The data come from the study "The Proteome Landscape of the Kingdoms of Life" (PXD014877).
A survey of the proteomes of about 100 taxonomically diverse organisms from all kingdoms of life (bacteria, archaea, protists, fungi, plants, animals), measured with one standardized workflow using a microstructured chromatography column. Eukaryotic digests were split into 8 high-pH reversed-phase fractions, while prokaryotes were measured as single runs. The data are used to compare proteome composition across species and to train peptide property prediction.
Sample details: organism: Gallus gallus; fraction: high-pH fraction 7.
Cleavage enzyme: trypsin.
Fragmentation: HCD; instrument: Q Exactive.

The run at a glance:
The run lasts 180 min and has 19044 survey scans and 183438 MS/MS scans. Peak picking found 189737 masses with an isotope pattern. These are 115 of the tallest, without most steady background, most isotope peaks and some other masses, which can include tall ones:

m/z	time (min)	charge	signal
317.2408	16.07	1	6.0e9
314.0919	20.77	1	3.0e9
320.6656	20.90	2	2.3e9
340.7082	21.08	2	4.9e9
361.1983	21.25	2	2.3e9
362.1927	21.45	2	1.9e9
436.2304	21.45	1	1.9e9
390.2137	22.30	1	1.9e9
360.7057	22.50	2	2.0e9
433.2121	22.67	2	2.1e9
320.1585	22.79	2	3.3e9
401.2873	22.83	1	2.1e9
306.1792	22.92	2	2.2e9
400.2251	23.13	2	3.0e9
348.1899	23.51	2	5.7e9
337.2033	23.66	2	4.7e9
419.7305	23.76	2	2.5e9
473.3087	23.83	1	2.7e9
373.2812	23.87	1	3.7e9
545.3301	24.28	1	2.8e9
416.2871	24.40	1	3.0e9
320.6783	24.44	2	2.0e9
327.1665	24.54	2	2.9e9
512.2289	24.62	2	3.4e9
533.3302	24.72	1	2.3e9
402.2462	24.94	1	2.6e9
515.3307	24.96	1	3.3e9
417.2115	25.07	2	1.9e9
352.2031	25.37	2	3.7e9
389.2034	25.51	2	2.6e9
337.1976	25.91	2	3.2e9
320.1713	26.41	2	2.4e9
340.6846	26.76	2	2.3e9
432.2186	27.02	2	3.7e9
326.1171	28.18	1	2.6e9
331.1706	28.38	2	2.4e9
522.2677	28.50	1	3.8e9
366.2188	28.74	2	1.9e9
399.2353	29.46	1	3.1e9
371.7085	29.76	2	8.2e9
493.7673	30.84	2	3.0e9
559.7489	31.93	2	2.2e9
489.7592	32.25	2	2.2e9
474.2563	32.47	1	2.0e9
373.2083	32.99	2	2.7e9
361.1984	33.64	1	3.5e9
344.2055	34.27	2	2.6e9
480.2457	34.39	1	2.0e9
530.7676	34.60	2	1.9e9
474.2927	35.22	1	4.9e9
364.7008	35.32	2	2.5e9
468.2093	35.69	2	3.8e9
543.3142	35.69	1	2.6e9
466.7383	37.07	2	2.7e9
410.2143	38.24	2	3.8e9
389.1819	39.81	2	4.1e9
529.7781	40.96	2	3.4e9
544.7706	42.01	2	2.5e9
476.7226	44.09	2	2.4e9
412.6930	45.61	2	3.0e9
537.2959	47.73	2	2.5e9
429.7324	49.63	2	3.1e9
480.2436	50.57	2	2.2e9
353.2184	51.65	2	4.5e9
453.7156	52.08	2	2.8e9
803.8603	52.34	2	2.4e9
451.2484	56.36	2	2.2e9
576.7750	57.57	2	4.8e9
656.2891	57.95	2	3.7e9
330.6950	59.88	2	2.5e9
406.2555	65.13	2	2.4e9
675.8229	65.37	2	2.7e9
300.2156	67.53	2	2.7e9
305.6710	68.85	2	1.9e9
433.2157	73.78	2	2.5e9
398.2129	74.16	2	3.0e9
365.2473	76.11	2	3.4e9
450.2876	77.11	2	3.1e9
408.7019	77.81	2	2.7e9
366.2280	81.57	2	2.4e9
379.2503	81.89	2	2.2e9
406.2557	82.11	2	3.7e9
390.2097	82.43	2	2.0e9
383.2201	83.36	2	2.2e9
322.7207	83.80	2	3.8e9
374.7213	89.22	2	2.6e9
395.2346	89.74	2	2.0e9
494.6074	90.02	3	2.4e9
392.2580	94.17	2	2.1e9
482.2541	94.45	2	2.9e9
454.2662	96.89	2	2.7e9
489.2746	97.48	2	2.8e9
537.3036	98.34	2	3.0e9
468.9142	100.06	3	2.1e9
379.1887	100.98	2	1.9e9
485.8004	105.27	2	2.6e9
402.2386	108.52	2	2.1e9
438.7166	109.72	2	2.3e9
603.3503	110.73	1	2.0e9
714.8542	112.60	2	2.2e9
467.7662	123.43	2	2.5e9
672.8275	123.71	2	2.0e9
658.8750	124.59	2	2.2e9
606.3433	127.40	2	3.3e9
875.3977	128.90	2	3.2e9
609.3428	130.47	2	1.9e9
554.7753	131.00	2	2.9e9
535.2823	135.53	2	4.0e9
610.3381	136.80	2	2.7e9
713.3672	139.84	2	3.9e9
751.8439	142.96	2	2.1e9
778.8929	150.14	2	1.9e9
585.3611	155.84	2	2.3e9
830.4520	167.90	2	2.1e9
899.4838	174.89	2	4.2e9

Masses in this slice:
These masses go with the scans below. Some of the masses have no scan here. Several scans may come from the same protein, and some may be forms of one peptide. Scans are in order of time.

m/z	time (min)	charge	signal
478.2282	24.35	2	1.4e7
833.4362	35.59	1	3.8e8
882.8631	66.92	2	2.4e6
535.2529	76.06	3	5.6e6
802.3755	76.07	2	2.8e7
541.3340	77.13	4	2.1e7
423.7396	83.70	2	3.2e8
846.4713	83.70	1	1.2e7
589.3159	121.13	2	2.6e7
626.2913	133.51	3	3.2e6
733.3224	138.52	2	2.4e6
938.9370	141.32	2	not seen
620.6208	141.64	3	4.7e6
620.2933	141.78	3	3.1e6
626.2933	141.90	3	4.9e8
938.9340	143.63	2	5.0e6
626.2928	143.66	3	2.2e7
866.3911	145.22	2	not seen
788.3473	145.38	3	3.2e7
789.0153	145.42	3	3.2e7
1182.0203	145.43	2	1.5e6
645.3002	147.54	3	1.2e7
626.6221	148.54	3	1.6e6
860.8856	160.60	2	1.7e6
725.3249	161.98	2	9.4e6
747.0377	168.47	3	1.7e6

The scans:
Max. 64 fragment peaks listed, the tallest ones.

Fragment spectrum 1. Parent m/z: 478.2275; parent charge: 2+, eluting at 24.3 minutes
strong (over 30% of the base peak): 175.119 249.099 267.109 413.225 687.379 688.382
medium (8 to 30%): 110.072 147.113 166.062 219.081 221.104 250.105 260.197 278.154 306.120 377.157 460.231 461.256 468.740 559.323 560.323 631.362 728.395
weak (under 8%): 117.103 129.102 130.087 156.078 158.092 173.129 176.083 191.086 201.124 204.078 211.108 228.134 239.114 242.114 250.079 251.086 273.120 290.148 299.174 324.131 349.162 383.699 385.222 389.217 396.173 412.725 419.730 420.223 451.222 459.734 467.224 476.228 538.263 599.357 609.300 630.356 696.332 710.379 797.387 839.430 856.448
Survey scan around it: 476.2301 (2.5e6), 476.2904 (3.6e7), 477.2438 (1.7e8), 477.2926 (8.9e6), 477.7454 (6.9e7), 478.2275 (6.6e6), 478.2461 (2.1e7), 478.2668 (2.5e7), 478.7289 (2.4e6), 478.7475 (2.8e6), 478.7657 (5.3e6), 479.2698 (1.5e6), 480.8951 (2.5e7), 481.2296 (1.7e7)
Peptide: GTTSAAYER (90%)
Protein: Lysosomal cobalamin transport escort protein LMBD1 (LMBRD1, Q5ZI05)
Fragment assignments: y1 (175.119), y3 (467.224), y4 (538.263), y5 (609.300), y6 (696.332), y7 (797.387), y1-NH3 (158.092), b3-H2O (242.114)

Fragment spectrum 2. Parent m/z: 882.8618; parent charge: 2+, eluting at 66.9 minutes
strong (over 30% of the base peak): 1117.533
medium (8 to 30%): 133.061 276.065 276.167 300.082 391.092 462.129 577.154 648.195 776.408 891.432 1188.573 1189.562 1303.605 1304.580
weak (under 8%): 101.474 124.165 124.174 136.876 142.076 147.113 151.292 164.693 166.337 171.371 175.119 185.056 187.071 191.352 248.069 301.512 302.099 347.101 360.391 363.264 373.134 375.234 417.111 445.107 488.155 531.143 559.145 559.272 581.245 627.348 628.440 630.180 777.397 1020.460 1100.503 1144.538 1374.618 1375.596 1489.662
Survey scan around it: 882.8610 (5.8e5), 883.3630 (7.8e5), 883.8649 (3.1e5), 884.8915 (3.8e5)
Peptide: DC[+57.0215]DADAPEDQC[+57.0215]IVTR (99%)
Protein: Lysosomal cobalamin transport escort protein LMBD1 (LMBRD1, Q5ZI05)
Fragment assignments: y1 (175.119), y2 (276.167), y3 (375.234), y6 (776.408), y7 (891.432), y9 (1117.533), y9 2+ (559.272), y10 (1188.573), y11 (1303.605), y12 (1374.618), y13 (1489.662), b2 (276.065), b3 (391.092), b4 (462.129), b5 (577.154), b6 (648.195), y9-NH3 (1100.503), b5-H2O (559.145), b6-H2O (630.180), a2 (248.069), internal DA (187.071), internal DAD (302.099), internal C[+57.0215]DA (347.101), internal EDQ (373.134)

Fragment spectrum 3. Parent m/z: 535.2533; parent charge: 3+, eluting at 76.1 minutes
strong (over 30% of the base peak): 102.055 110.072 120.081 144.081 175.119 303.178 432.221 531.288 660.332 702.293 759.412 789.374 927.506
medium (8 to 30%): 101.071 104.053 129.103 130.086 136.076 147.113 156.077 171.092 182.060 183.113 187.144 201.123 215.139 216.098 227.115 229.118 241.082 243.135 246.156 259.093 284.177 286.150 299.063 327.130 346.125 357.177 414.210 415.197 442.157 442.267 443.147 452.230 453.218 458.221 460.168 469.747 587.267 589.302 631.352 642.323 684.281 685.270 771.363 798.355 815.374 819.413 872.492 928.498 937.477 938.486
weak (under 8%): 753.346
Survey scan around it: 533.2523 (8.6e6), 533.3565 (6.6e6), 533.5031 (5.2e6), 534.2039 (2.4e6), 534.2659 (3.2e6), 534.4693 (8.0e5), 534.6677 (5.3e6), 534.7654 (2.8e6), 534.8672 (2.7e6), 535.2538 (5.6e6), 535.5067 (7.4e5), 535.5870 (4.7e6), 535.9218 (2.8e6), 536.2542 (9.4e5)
Peptide: LENTEDIEEVEQR (99%)
Protein: Lysosomal cobalamin transport escort protein LMBD1 (LMBRD1, Q5ZI05)
Fragment assignments: y1 (175.119), y2 (303.178), y3 (432.221), y4 (531.288), y5 (660.332), y6 (789.374), b2 (243.135), b3 (357.177), b4 (458.221), b5 (587.267), b6 (702.293), b7 (815.374), y2-NH3 (286.150), y3-H2O (414.210), y3-NH3 (415.197), y5-H2O (642.323), y6-H2O (771.363), b6-H2O (684.281), b6-NH3 (685.270), b7-NH3 (798.355), a2 (215.139), internal DI-CO (201.123), internal NT (216.098), internal DI (229.118), internal EE-H2O (241.082), internal EE (259.093), internal TED (346.125), internal NTED (460.168), imm(Q) (101.071), imm(E) (102.055)

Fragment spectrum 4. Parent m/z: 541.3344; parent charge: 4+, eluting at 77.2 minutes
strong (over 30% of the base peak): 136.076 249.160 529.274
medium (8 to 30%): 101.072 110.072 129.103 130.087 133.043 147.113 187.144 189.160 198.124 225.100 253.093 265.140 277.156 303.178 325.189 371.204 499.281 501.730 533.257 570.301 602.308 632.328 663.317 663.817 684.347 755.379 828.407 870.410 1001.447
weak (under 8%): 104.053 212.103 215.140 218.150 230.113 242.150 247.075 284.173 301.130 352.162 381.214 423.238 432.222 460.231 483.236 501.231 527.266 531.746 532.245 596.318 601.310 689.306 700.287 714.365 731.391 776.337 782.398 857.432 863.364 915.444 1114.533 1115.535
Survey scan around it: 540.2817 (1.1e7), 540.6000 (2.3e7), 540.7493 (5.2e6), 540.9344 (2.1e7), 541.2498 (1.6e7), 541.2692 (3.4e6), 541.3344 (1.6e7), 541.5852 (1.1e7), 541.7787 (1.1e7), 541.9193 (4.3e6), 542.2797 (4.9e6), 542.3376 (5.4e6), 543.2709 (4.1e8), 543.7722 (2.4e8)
Peptide: unknown

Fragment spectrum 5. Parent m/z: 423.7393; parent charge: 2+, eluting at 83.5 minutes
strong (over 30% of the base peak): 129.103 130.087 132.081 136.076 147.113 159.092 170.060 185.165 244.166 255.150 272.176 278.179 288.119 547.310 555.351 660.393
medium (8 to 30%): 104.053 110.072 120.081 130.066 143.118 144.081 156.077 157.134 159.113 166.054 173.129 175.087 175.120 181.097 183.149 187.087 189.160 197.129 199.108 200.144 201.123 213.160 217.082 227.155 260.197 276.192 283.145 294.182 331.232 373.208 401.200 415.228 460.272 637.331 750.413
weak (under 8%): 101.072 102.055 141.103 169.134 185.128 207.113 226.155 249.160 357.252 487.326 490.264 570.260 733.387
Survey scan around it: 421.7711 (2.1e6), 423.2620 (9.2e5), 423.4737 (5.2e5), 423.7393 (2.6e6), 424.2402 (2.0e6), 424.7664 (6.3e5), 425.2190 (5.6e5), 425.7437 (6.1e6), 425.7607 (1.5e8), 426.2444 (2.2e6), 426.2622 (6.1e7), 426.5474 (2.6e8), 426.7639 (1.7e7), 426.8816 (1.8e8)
Peptide: WLSEAIK (99%)
Protein: Sulfurtransferase (MPST, A0A8V0YPT3)
Fragment assignments: y1 (147.113), y2 (260.197), y3 (331.232), y4 (460.272), y5 (547.310), y6 (660.393), y1-H2O (129.103), y1-NH3 (130.087), a2 (272.176), parent-NH3 2+ (415.228), internal SEA (288.119), imm(E) (102.055), imm(W) (159.092)

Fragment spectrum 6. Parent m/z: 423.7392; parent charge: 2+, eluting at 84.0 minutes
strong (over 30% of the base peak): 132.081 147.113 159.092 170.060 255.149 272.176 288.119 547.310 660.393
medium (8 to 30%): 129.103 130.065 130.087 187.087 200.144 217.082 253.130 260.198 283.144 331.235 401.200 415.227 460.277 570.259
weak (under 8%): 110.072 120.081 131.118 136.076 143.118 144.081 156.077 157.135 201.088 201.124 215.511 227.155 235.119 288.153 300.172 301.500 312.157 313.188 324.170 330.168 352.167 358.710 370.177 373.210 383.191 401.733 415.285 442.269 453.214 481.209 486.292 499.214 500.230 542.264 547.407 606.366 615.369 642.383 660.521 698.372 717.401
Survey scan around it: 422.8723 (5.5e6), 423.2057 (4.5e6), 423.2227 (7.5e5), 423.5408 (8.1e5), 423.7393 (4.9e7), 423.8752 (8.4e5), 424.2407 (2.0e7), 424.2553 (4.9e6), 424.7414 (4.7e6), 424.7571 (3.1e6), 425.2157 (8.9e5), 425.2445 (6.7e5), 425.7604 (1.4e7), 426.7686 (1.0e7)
The same precursor as scan 5. Recurring here: scan 5's y1, y2, y3, y4, y5 and y6.
Peptide: WLSEAIK (99%)
Protein: Sulfurtransferase (MPST, A0A8V0YPT3)
Fragment assignments: y1 (147.113), y2 (260.198), y3 (331.235), y4 (460.277), y5 (547.310), y6 (660.393), b2 (300.172), y1-H2O (129.103), y1-NH3 (130.087), y4-H2O (442.269), y6-H2O (642.383), a2 (272.176), parent-NH3 2+ (415.227), internal EA (201.088), internal LS (201.124), internal SE (217.082), internal SEA (288.119), internal LSE-H2O (312.157), internal LSE (330.168), imm(W) (159.092)

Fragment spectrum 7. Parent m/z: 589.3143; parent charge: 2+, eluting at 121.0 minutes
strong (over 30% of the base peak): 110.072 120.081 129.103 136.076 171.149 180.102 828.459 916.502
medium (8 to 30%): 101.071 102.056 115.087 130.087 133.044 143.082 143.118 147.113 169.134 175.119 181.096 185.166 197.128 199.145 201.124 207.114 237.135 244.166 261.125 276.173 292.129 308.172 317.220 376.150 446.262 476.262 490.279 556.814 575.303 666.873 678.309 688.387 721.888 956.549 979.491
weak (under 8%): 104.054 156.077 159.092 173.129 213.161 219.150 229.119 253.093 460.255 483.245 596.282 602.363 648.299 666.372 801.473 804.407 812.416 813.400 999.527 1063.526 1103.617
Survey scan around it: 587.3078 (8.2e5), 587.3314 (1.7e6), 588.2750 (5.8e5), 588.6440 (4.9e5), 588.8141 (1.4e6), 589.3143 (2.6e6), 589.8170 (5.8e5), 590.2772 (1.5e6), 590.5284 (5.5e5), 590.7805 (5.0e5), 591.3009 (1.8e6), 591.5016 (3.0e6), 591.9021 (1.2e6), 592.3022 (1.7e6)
Peptide: LM[+15.9949]DLLEEGLK with an M+1 precursor (90%)
Fragment assignments: y1 (147.113), y3 (317.220), y4 (446.262), y5 (575.303), y6 (688.387), y7 (801.473), y8 (916.502), y9 (1063.526), b2 (261.125), b3 (376.150), y1-H2O (129.103), y1-NH3 (130.087), b2-CH4SO (197.128), parent-CH4SO 2+ (556.814), imm(E) (102.056), imm(M) (104.054)
Apparently also in the isolation window: AAYQEVFKPENISLR, charge 3, m/z 588.98; its peaks: b2 (143.082), y1 (175.119), y5 (602.363), y7 (828.459), y8 (956.549), y9 (1103.617)

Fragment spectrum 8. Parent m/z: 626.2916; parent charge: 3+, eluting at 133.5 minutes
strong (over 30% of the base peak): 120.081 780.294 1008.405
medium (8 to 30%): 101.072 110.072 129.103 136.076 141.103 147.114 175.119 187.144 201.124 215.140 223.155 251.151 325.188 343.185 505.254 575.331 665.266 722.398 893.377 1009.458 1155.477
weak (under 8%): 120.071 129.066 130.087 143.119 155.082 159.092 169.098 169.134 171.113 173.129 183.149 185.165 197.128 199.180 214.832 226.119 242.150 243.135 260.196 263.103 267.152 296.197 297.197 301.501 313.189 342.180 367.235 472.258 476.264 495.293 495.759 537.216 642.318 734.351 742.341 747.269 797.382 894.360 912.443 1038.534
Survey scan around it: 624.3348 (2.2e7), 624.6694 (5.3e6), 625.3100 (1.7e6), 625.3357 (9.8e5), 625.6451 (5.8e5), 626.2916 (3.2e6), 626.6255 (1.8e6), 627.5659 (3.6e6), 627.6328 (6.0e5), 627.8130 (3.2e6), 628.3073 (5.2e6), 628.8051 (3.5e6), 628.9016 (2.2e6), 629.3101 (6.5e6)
Peptide: HIPGAVFFDIDQC[+57.0215]SDR (99%)
Protein: Sulfurtransferase (MPST, A0A8V0YPT3)
Fragment assignments: y1 (175.119), y5 (665.266), y6 (780.294), y7 (893.377), y8 (1008.405), y9 (1155.477), b2 (251.151), b5 (476.264), b6 (575.331), b7 (722.398), b13-NH3 2+ (742.341), a2 (223.155), internal GA (129.066), internal AV-CO (143.119), internal PG (155.082), internal AV (171.113), internal PGA (226.119), internal FD (263.103), internal PGAV (325.188), internal PGAVF (472.258), imm(Q) (101.072), imm(H) (110.072), imm(F) (120.081)

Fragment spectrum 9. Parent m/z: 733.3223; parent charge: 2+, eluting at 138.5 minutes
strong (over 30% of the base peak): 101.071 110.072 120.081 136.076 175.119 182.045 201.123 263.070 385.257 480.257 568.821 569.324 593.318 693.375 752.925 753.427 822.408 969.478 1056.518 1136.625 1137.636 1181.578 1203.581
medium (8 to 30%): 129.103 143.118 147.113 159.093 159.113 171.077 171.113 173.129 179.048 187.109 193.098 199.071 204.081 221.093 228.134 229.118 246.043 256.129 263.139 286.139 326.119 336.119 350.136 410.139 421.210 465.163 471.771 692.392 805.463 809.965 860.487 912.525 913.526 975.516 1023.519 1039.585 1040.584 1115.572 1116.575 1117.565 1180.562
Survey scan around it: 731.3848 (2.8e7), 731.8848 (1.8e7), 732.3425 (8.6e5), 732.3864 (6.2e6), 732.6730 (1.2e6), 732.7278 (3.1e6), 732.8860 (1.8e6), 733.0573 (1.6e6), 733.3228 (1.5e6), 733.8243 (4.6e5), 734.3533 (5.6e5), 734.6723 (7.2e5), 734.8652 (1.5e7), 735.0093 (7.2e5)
Peptide: DM[+15.9949]FSFENVGFTR (99%)
Protein: Guanine nucleotide exchange factor MSS4 (RABIF, A0A8V0ZZX9)
Fragment assignments: y1 (175.119), y4 (480.257), y6 (693.375), y7 (822.408), y8 (969.478), y9 (1056.518), y10 (1203.581), b2 (263.070), b3 (410.139), b2-CH4SO (199.071), imm(F) (120.081)

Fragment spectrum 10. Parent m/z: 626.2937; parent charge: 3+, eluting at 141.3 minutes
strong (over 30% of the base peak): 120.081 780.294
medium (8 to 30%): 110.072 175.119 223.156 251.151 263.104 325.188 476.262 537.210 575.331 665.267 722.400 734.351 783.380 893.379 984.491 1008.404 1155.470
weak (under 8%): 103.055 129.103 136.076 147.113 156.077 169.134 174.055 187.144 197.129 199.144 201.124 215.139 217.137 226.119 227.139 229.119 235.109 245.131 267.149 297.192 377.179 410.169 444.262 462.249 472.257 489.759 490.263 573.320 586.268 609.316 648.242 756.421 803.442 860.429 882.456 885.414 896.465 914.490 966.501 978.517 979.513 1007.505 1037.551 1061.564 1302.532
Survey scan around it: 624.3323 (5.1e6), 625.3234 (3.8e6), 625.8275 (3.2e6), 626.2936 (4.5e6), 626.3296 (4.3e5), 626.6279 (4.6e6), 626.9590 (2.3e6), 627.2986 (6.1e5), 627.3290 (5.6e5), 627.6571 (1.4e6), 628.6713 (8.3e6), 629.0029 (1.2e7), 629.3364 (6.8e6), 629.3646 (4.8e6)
The same precursor as scan 8, but 8 min later. Shared peaks include scan 8's b6, b7, y1, y5, y6, y7, y8 and y9.
Peptide: HIPGAVFFDIDQC[+57.0215]SDR (99%)
Protein: Sulfurtransferase (MPST, A0A8V0YPT3)
Fragment assignments: y1 (175.119), y3 (377.179), y4 (537.210), y5 (665.267), y6 (780.294), y7 (893.379), y8 (1008.404), y9 (1155.470), y10 (1302.532), b2 (251.151), b5 (476.262), b6 (575.331), b7 (722.400), b9 (984.491), y5-NH3 (648.242), a2 (223.156), internal DI-CO (201.124), internal PGA (226.119), internal DI (229.119), internal FD-CO (235.109), internal FD (263.104), internal PGAV (325.188), internal FFD (410.169), internal PGAVF (472.257), imm(H) (110.072), imm(F) (120.081)

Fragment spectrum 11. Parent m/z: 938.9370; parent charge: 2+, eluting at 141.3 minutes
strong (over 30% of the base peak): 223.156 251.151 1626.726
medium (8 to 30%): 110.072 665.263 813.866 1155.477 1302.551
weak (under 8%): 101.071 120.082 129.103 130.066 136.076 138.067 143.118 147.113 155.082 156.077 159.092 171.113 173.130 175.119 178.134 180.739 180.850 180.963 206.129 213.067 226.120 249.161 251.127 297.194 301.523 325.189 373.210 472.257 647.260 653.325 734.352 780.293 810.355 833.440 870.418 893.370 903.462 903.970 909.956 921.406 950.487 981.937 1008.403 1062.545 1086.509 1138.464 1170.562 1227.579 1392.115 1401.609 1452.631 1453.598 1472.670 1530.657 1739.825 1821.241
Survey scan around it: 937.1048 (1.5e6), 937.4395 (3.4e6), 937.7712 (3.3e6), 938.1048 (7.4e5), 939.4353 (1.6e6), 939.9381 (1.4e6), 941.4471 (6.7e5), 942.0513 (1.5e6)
The same neutral mass as scan 10, in a different charge state and at about the same time. The peaks in common include scan 10's b2, y1, y5, y6, y7, y8, y9 and y10.
Peptide: HIPGAVFFDIDQC[+57.0215]SDR (99%)
Protein: Sulfurtransferase (MPST, A0A8V0YPT3)
Fragment assignments: y1 (175.119), y5 (665.263), y6 (780.293), y7 (893.370), y8 (1008.403), y9 (1155.477), y10 (1302.551), y11 (1401.609), y12 (1472.670), y14 (1626.726), y14 2+ (813.866), y15 (1739.825), y15 2+ (870.418), b2 (251.151), y5-H2O (647.260), y9-NH3 (1138.464), a2 (223.156), internal AV-CO (143.118), internal PG (155.082), internal AV (171.113), internal PGA (226.120), internal PGAV (325.189), internal PGAVF (472.257), imm(Q) (101.071), imm(H) (110.072), imm(F) (120.082)

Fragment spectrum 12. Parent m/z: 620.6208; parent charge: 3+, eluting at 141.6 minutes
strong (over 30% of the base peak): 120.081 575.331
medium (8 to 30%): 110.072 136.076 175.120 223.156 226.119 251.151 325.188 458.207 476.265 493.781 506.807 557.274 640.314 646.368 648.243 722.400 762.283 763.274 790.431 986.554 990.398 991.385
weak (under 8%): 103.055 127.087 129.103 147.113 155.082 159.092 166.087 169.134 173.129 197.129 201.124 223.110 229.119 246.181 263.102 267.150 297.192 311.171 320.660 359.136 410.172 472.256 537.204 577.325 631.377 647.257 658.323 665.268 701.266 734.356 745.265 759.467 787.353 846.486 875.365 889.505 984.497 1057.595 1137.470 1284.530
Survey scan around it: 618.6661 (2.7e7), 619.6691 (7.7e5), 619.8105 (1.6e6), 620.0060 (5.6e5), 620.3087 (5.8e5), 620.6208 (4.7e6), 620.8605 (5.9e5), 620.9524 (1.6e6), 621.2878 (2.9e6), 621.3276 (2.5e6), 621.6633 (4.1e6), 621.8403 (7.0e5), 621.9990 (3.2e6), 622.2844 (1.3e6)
Peptide: none found

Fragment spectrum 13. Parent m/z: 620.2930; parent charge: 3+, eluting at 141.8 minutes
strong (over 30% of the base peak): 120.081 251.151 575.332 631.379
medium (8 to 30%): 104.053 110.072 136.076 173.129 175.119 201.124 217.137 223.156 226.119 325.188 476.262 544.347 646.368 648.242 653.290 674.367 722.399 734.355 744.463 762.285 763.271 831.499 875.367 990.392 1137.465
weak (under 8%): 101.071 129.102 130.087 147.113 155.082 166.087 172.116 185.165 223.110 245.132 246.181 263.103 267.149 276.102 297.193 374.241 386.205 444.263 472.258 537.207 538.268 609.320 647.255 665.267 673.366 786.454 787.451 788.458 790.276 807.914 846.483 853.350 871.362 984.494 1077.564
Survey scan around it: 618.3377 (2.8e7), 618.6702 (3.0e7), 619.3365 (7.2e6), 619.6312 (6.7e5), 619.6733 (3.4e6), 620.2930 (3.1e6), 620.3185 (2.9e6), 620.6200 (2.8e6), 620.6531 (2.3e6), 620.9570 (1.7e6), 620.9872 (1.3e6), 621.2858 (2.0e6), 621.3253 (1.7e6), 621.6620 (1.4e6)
Against scan 8, this peptide measures about 18.00 Da lighter. The peaks in common include that scan's b2, b5, b6, b7, y1 and y5. Shifted by that mass: that scan's y6 to 762.285, y7 to 875.367, y8 to 990.392, y9 to 1137.465.
Peptide: HIPGAVFFDID[-18.0106]QC[+57.0215]SDR (90%)
Protein: Sulfurtransferase (MPST, A0A8V0YPT3)
Fragment assignments: y1 (175.119), y4 (537.207), y5 (665.267), y6 (762.285), y7 (875.367), y8 (990.392), y9 (1137.465), b2 (251.151), b5 (476.262), b6 (575.332), b7 (722.399), b9 (984.494), y5-H2O (647.255), y5-NH3 (648.242), a2 (223.156), internal PG (155.082), internal PGA (226.119), internal FD (263.103), internal PGAV (325.188), internal PGAVF (472.258), imm(Q) (101.071), imm(H) (110.072), imm(F) (120.081)

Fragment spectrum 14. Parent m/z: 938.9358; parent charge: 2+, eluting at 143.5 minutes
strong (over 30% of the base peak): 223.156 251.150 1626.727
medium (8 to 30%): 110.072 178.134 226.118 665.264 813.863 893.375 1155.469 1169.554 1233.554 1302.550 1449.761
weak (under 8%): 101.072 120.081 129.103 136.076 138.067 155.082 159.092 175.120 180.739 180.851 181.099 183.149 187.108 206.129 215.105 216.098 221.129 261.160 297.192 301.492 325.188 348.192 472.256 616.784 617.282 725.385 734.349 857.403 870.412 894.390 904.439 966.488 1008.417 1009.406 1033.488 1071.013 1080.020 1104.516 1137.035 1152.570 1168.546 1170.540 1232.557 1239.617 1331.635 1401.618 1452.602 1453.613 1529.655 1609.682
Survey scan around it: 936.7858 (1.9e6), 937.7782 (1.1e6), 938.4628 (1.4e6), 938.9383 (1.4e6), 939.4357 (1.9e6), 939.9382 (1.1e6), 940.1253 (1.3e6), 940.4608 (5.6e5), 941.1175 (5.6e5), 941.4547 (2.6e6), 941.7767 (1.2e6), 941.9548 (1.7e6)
The same neutral mass as scan 10, at another charge, but 2 min later. The peaks in common include scan 10's b2, y1, y5, y7, y8, y9 and y10.
Peptide: HIPGAVFFDIDQC[+57.0215]SDR (99%)
Protein: Sulfurtransferase (MPST, A0A8V0YPT3)
Fragment assignments: y1 (175.120), y5 (665.264), y7 (893.375), y8 (1008.417), y9 (1155.469), y10 (1302.550), y11 (1401.618), y13 (1529.655), y14 (1626.727), y14 2+ (813.863), y15 2+ (870.412), b2 (251.150), y14-NH3 (1609.682), b9-H2O (966.488), a2 (223.156), internal PG (155.082), internal PGA (226.118), internal PGAV (325.188), internal PGAVF (472.256), imm(Q) (101.072), imm(H) (110.072), imm(F) (120.081)

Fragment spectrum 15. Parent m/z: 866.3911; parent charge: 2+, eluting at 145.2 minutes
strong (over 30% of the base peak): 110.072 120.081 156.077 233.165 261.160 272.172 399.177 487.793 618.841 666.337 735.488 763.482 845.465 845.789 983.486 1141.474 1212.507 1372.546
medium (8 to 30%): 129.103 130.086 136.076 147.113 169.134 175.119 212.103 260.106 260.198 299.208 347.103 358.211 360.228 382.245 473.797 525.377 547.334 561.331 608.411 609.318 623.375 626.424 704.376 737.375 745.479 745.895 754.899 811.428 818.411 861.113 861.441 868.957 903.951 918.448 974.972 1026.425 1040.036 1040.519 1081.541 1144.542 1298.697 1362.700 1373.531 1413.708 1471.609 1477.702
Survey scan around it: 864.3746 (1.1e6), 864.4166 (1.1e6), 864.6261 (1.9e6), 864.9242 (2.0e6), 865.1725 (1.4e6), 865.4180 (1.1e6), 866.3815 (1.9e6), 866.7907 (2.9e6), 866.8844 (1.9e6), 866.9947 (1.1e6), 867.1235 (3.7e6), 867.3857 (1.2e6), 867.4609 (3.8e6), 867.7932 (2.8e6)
Peptide: FLVC[+57.0215]ADC[+57.0215]EAGPIGWH (90%)
Protein: Guanine nucleotide exchange factor MSS4 (RABIF, A0A8V0ZZX9)
Fragment assignments: y1 (156.077), y3 (399.177), y5 (609.318), y6 (666.337), y7 (737.375), y10 (1141.474), y11 (1212.507), y12 (1372.546), y13 (1471.609), b2 (261.160), b3 (360.228), a2 (233.165), internal C[+57.0215]AD (347.103), imm(H) (110.072), imm(F) (120.081)

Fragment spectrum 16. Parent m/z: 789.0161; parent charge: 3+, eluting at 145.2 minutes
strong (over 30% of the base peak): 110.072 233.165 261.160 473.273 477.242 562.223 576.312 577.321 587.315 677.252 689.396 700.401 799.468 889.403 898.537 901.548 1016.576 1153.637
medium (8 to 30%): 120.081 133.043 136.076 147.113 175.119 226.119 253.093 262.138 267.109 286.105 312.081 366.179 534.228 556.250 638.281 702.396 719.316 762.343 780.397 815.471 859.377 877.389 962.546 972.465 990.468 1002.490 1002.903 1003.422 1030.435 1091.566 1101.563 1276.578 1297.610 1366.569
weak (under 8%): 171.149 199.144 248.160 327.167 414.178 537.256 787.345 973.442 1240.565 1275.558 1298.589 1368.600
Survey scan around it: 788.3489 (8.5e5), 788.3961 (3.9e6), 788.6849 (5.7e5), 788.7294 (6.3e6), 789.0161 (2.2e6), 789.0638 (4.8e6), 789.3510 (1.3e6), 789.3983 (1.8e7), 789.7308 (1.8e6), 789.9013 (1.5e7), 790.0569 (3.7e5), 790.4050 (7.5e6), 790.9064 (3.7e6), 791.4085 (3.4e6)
Peptide: FLVC[+57.0215]ADC[+57.0215]EAGPIGWHC[+57.0215]LDDK with an M+2 precursor (65%); other (35%)
Protein: Guanine nucleotide exchange factor MSS4 (RABIF, A0A8V0ZZX9), if the peptide is right
Fragment assignments: y1 (147.113), y2 (262.138), y6 (787.345), y8 (1030.435), y10 (1240.565), y11 (1297.610), b2 (261.160), a2 (233.165), imm(H) (110.072), imm(F) (120.081), imm(C(cam)) (133.043)

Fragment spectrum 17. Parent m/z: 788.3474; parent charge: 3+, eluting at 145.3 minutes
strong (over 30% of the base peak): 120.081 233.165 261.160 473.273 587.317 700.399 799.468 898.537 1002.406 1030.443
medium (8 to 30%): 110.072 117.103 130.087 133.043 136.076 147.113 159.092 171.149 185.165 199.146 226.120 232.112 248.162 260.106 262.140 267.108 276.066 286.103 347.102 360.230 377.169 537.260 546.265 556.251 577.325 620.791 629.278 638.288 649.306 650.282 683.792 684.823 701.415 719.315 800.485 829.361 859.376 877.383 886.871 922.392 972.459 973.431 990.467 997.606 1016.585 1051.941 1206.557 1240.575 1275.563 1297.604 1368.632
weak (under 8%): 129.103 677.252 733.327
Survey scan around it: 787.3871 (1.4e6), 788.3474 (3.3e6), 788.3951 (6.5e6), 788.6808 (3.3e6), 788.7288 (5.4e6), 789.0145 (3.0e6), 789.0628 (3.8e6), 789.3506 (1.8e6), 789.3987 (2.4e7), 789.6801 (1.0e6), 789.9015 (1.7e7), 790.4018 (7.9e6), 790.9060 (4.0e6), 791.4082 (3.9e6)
Against scan 15, the neutral mass is about 631.25 Da heavier. Recurring here: scan 15's b2 and b3. Shifted by that mass: that scan's y3 to 1030.443 (y8 here), y5 to 1240.575 (y10 here), y6 to 1297.604 (y11 here), y7 to 1368.632 (y12 here).
Peptide: FLVC[+57.0215]ADC[+57.0215]EAGPIGWHC[+57.0215]LDDK (99%)
Protein: Guanine nucleotide exchange factor MSS4 (RABIF, A0A8V0ZZX9)
Fragment assignments: y1 (147.113), y2 (262.140), y3 (377.169), y5 (650.282), y7 (973.431), y8 (1030.443), y10 (1240.575), y10 2+ (620.791), y11 (1297.604), y11 2+ (649.306), y12 (1368.632), y12 2+ (684.823), y14 2+ (829.361), y15 2+ (886.871), y16 2+ (922.392), y17 2+ (1002.406), y18 2+ (1051.941), b2 (261.160), b3 (360.230), y1-H2O (129.103), y1-NH3 (130.087), a2 (233.165), internal AGP (226.120), internal VC[+57.0215]-CO (232.112), internal VC[+57.0215] (260.106), internal DC[+57.0215] (276.066), internal C[+57.0215]AD (347.102), imm(H) (110.072), imm(F) (120.081), imm(C(cam)) (133.043), imm(W) (159.092)
Apparently also in the isolation window: EHFAAYGTLTDC[+57.0215]VVVLNPQTK, charge 3, m/z 788.40; its peaks: y2 (248.162), b2 (267.108), y4 (473.273), b5 (556.251), y5 (587.317), y6 (700.399), b6 (719.315), y7 (799.468), b8 (877.383), y8 (898.537), b9 (990.467), y9 (997.606)

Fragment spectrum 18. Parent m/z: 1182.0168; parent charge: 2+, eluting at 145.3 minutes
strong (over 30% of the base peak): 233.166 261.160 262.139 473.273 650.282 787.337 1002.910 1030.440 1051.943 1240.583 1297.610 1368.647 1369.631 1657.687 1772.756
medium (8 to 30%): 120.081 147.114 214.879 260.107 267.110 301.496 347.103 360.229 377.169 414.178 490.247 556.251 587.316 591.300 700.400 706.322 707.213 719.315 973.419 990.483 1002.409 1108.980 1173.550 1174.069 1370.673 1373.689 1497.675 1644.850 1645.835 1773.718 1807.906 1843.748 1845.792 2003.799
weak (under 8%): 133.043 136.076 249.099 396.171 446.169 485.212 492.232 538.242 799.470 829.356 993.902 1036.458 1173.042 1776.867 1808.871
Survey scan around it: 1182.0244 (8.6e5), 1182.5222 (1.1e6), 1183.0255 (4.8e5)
Same neutral mass as scan 17, at another charge and at about the same time. The peaks in common include that scan's y7, y8, y10, y11, y12, y14 2+, y17 2+ and y18 2+.
Peptide: FLVC[+57.0215]ADC[+57.0215]EAGPIGWHC[+57.0215]LDDK (99%)
Protein: Guanine nucleotide exchange factor MSS4 (RABIF, A0A8V0ZZX9)
Fragment assignments: y1 (147.114), y2 (262.139), y3 (377.169), y4 (490.247), y5 (650.282), y6 (787.337), y7 (973.419), y8 (1030.440), y10 (1240.583), y11 (1297.610), y12 (1368.647), y13 (1497.675), y14 (1657.687), y14 2+ (829.356), y15 (1772.756), y16 (1843.748), y17 (2003.799), y17 2+ (1002.409), y18 2+ (1051.943), b2 (261.160), b3 (360.229), b5 (591.300), b6 (706.322), b19 2+ (1108.980), y17-NH3 2+ (993.902), a2 (233.166), internal VC[+57.0215] (260.107), internal C[+57.0215]AD (347.103), internal VC[+57.0215]AD (446.169), imm(F) (120.081), imm(C(cam)) (133.043), y17 2+ 13C (1002.910)

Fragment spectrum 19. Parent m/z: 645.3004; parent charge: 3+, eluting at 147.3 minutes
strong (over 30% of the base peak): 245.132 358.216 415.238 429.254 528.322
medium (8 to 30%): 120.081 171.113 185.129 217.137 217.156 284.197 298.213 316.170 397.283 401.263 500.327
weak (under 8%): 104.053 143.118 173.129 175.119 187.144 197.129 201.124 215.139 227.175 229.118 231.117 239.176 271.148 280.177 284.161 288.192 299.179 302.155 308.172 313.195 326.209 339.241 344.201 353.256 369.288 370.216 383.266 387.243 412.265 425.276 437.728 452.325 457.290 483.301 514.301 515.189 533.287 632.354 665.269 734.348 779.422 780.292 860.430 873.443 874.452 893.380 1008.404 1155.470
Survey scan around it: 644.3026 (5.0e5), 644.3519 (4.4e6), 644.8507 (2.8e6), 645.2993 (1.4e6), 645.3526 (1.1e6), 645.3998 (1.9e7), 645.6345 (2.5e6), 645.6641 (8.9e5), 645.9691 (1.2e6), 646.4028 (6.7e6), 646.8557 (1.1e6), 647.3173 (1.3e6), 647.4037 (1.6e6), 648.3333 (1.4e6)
Peptide: [+57.0215]-HIPGAVFFDIDQC[+57.0215]SDR (20%); H[+57.0215]IPGAVFFDIDQC[+57.0215]SDR (15%); other (65%)
The doubt is over which residue is modified.
Protein: Sulfurtransferase (MPST, A0A8V0YPT3), if the peptide is right
Fragment assignments under the best match: y1 (175.119), y5 (665.269), y6 (780.292), y7 (893.380), y8 (1008.404), y9 (1155.470), b2 (308.172), b5 (533.287), b6 (632.354), b7 (779.422), a2 (280.177), imm(F) (120.081)

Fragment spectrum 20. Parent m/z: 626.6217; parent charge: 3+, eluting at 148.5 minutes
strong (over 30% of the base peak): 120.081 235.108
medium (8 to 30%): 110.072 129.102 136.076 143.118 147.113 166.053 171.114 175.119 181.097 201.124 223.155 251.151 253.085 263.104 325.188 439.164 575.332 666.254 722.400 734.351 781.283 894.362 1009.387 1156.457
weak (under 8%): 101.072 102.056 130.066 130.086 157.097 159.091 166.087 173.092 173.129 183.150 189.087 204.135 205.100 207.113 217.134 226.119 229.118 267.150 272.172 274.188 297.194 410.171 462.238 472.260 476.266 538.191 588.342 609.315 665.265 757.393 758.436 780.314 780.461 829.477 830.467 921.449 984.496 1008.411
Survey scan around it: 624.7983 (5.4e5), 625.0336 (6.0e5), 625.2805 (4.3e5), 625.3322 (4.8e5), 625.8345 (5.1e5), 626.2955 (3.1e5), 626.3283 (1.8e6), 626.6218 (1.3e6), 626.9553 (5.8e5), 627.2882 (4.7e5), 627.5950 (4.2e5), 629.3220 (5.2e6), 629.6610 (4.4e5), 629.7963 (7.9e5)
Compared with scan 11, this peptide measures about 0.98 Da heavier. Recurring here: scan 11's b2 and y1. Shifted by that mass: that scan's y5 to 666.254, y6 to 781.283, y7 to 894.362, y8 to 1009.387, y9 to 1156.457.
Peptide: HIPGAVFFDIDQ[+0.9840]C[+57.0215]SDR (75%); other (25%)
Protein: Sulfurtransferase (MPST, A0A8V0YPT3), if the peptide is right
Fragment assignments: y1 (175.119), y5 (666.254), y6 (781.283), y7 (894.362), y8 (1009.387), y9 (1156.457), b2 (251.151), b5 (476.266), b6 (575.332), b7 (722.400), b9 (984.496), a2 (223.155), internal AV-CO (143.118), internal AV (171.114), internal DI-CO (201.124), internal PGA (226.119), internal DI (229.118), internal FD-CO (235.108), internal FD (263.104), internal PGAV (325.188), internal FFD (410.171), internal PGAVF (472.260), imm(H) (110.072), imm(F) (120.081)

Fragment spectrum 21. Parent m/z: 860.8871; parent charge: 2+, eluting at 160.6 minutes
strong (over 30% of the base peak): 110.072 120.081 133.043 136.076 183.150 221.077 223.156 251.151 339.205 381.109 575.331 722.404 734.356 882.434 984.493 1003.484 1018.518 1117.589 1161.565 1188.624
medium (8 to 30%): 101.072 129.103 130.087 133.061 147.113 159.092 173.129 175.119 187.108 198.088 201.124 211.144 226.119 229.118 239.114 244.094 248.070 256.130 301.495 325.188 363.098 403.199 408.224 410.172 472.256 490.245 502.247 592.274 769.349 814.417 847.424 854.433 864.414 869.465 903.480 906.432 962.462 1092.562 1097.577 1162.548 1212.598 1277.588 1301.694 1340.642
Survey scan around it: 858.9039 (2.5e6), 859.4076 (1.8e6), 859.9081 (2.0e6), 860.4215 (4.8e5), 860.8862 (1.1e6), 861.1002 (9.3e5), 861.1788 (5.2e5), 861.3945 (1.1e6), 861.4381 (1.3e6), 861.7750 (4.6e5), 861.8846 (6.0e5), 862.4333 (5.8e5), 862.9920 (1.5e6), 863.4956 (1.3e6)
Compared with scan 8, the neutral mass is about 156.09 Da lighter. Recurring here: scan 8's b2, b6 and b7.
Peptide: HIPGAVFFDIDQC[+57.0215]SD (99%)
Protein: Sulfurtransferase (MPST, A0A8V0YPT3)
Fragment assignments: y2 (221.077), y3 (381.109), b2 (251.151), b6 (575.331), b7 (722.404), b8 (869.465), b9 (984.493), b10 (1097.577), b11 (1212.598), y3-H2O (363.098), a2 (223.156), internal PGA (226.119), internal PGAV (325.188), internal IPGA (339.205), internal FFD (410.172), internal PGAVF (472.256), imm(Q) (101.072), imm(H) (110.072), imm(F) (120.081), imm(C(cam)) (133.043)

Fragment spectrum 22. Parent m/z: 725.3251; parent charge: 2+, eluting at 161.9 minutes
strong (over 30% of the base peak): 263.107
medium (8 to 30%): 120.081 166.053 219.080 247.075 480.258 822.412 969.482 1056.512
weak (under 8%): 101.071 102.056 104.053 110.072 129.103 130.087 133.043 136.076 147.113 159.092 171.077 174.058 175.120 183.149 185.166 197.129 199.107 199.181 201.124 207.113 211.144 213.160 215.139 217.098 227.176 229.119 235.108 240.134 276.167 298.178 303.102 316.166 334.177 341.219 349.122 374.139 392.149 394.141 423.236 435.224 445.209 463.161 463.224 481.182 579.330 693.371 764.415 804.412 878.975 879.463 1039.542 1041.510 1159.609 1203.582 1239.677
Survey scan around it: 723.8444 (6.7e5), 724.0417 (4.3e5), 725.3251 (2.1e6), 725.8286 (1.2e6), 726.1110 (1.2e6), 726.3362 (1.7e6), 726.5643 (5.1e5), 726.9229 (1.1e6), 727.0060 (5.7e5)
Relative to scan 9, the neutral mass is about 15.99 Da lighter. Recurring here: scan 9's y1, y4, y6, y7, y8, y9 and y10. Moved by the same mass: scan 9's b2 to 247.075, b3 to 394.141.
Peptide: DMFSFENVGFTR (99%)
Protein: Guanine nucleotide exchange factor MSS4 (RABIF, A0A8V0ZZX9)
Fragment assignments: y1 (175.120), y2 (276.167), y3 (423.236), y4 (480.258), y5 (579.330), y6 (693.371), y7 (822.412), y8 (969.482), y9 (1056.512), y10 (1203.582), b2 (247.075), b3 (394.141), b4-H2O (463.161), a2 (219.080), imm(E) (102.056), imm(M) (104.053), imm(F) (120.081)

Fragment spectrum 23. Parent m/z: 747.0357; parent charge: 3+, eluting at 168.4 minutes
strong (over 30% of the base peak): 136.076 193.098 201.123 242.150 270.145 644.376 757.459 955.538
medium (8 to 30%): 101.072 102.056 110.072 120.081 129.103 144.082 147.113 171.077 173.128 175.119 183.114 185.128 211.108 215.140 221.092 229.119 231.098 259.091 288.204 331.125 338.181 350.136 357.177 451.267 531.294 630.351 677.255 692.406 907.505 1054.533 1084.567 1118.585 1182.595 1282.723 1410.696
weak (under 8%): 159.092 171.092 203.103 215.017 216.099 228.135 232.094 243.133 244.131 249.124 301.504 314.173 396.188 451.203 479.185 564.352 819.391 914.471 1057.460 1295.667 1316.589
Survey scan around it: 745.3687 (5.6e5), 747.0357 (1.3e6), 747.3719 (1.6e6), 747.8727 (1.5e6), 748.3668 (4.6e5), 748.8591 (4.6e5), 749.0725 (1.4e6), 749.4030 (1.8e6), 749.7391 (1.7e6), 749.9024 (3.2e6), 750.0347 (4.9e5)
Peptide: [+42.0106]-AGVSGSLSQDLGAM[+15.9949]SQQLLYR (99%)
Protein: Sulfurtransferase (MPST, A0A8V0YPT3)
Fragment assignments: y1 (175.119), y2 (338.181), y3 (451.267), y4 (564.352), y5 (692.406), y7 (907.505), y8 (1054.533), y10 (1182.595), y11 (1295.667), y12 (1410.696), b2 (171.077), b3 (270.145), b4 (357.177), b5-H2O (396.188), a3 (242.150), internal SGS (232.094), internal GVS (244.131), internal SQD (331.125), imm(Q) (101.072), imm(Y) (136.076)

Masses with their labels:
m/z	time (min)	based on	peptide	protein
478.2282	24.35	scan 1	GTTSAAYER	LMBRD1
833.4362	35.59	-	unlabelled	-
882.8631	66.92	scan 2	DC[+57.0215]DADAPEDQC[+57.0215]IVTR	LMBRD1
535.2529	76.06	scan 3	LENTEDIEEVEQR	LMBRD1
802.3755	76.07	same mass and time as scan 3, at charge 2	LENTEDIEEVEQR	LMBRD1
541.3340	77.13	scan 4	unlabelled	-
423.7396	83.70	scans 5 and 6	WLSEAIK	MPST
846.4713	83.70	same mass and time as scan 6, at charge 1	WLSEAIK	MPST
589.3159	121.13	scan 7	LM[+15.9949]DLLEEGLK with an M+1 precursor	-
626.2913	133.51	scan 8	HIPGAVFFDIDQC[+57.0215]SDR	MPST
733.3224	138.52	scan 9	DM[+15.9949]FSFENVGFTR	RABIF
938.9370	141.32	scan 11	HIPGAVFFDIDQC[+57.0215]SDR	MPST
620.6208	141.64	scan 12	unlabelled	-
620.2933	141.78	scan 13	HIPGAVFFDID[-18.0106]QC[+57.0215]SDR	MPST
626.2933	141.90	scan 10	HIPGAVFFDIDQC[+57.0215]SDR	MPST
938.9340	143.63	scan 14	HIPGAVFFDIDQC[+57.0215]SDR	MPST
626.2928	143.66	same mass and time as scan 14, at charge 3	HIPGAVFFDIDQC[+57.0215]SDR	MPST
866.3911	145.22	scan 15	FLVC[+57.0215]ADC[+57.0215]EAGPIGWH	RABIF
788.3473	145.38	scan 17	FLVC[+57.0215]ADC[+57.0215]EAGPIGWHC[+57.0215]LDDK	RABIF
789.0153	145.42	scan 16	FLVC[+57.0215]ADC[+57.0215]EAGPIGWHC[+57.0215]LDDK with an M+2 precursor (uncertain)	RABIF, if the peptide is right
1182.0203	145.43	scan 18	FLVC[+57.0215]ADC[+57.0215]EAGPIGWHC[+57.0215]LDDK	RABIF
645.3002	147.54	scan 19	[+57.0215]-HIPGAVFFDIDQC[+57.0215]SDR (only a guess)	MPST, if the peptide is right
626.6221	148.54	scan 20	HIPGAVFFDIDQ[+0.9840]C[+57.0215]SDR (uncertain)	MPST, if the peptide is right
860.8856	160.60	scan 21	HIPGAVFFDIDQC[+57.0215]SD	MPST
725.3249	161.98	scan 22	DMFSFENVGFTR	RABIF
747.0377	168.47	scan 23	[+42.0106]-AGVSGSLSQDLGAM[+15.9949]SQQLLYR	MPST

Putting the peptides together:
- Scans 1, 2 and 3: 3 peptides of Lysosomal cobalamin transport escort protein LMBD1 (LMBRD1, Q5ZI05). These scans cover residues 223-244 and 462-476 of its 539 residues.
- Scans 5, 6, 8, 10, 11, 13, 14, 21 and 23: 4 peptides of Sulfurtransferase (MPST, A0A8V0YPT3). These scans cover residues 2-22, 29-35 and 67-82 of its 311 residues. Scans 19 and 20 may belong here too.
- Scans 9, 15, 17, 18 and 22: 3 peptides of Guanine nucleotide exchange factor MSS4 (RABIF, A0A8V0ZZX9). These scans cover residues 94-105 and 112-131 of its 144 residues. Scan 16 may belong here too.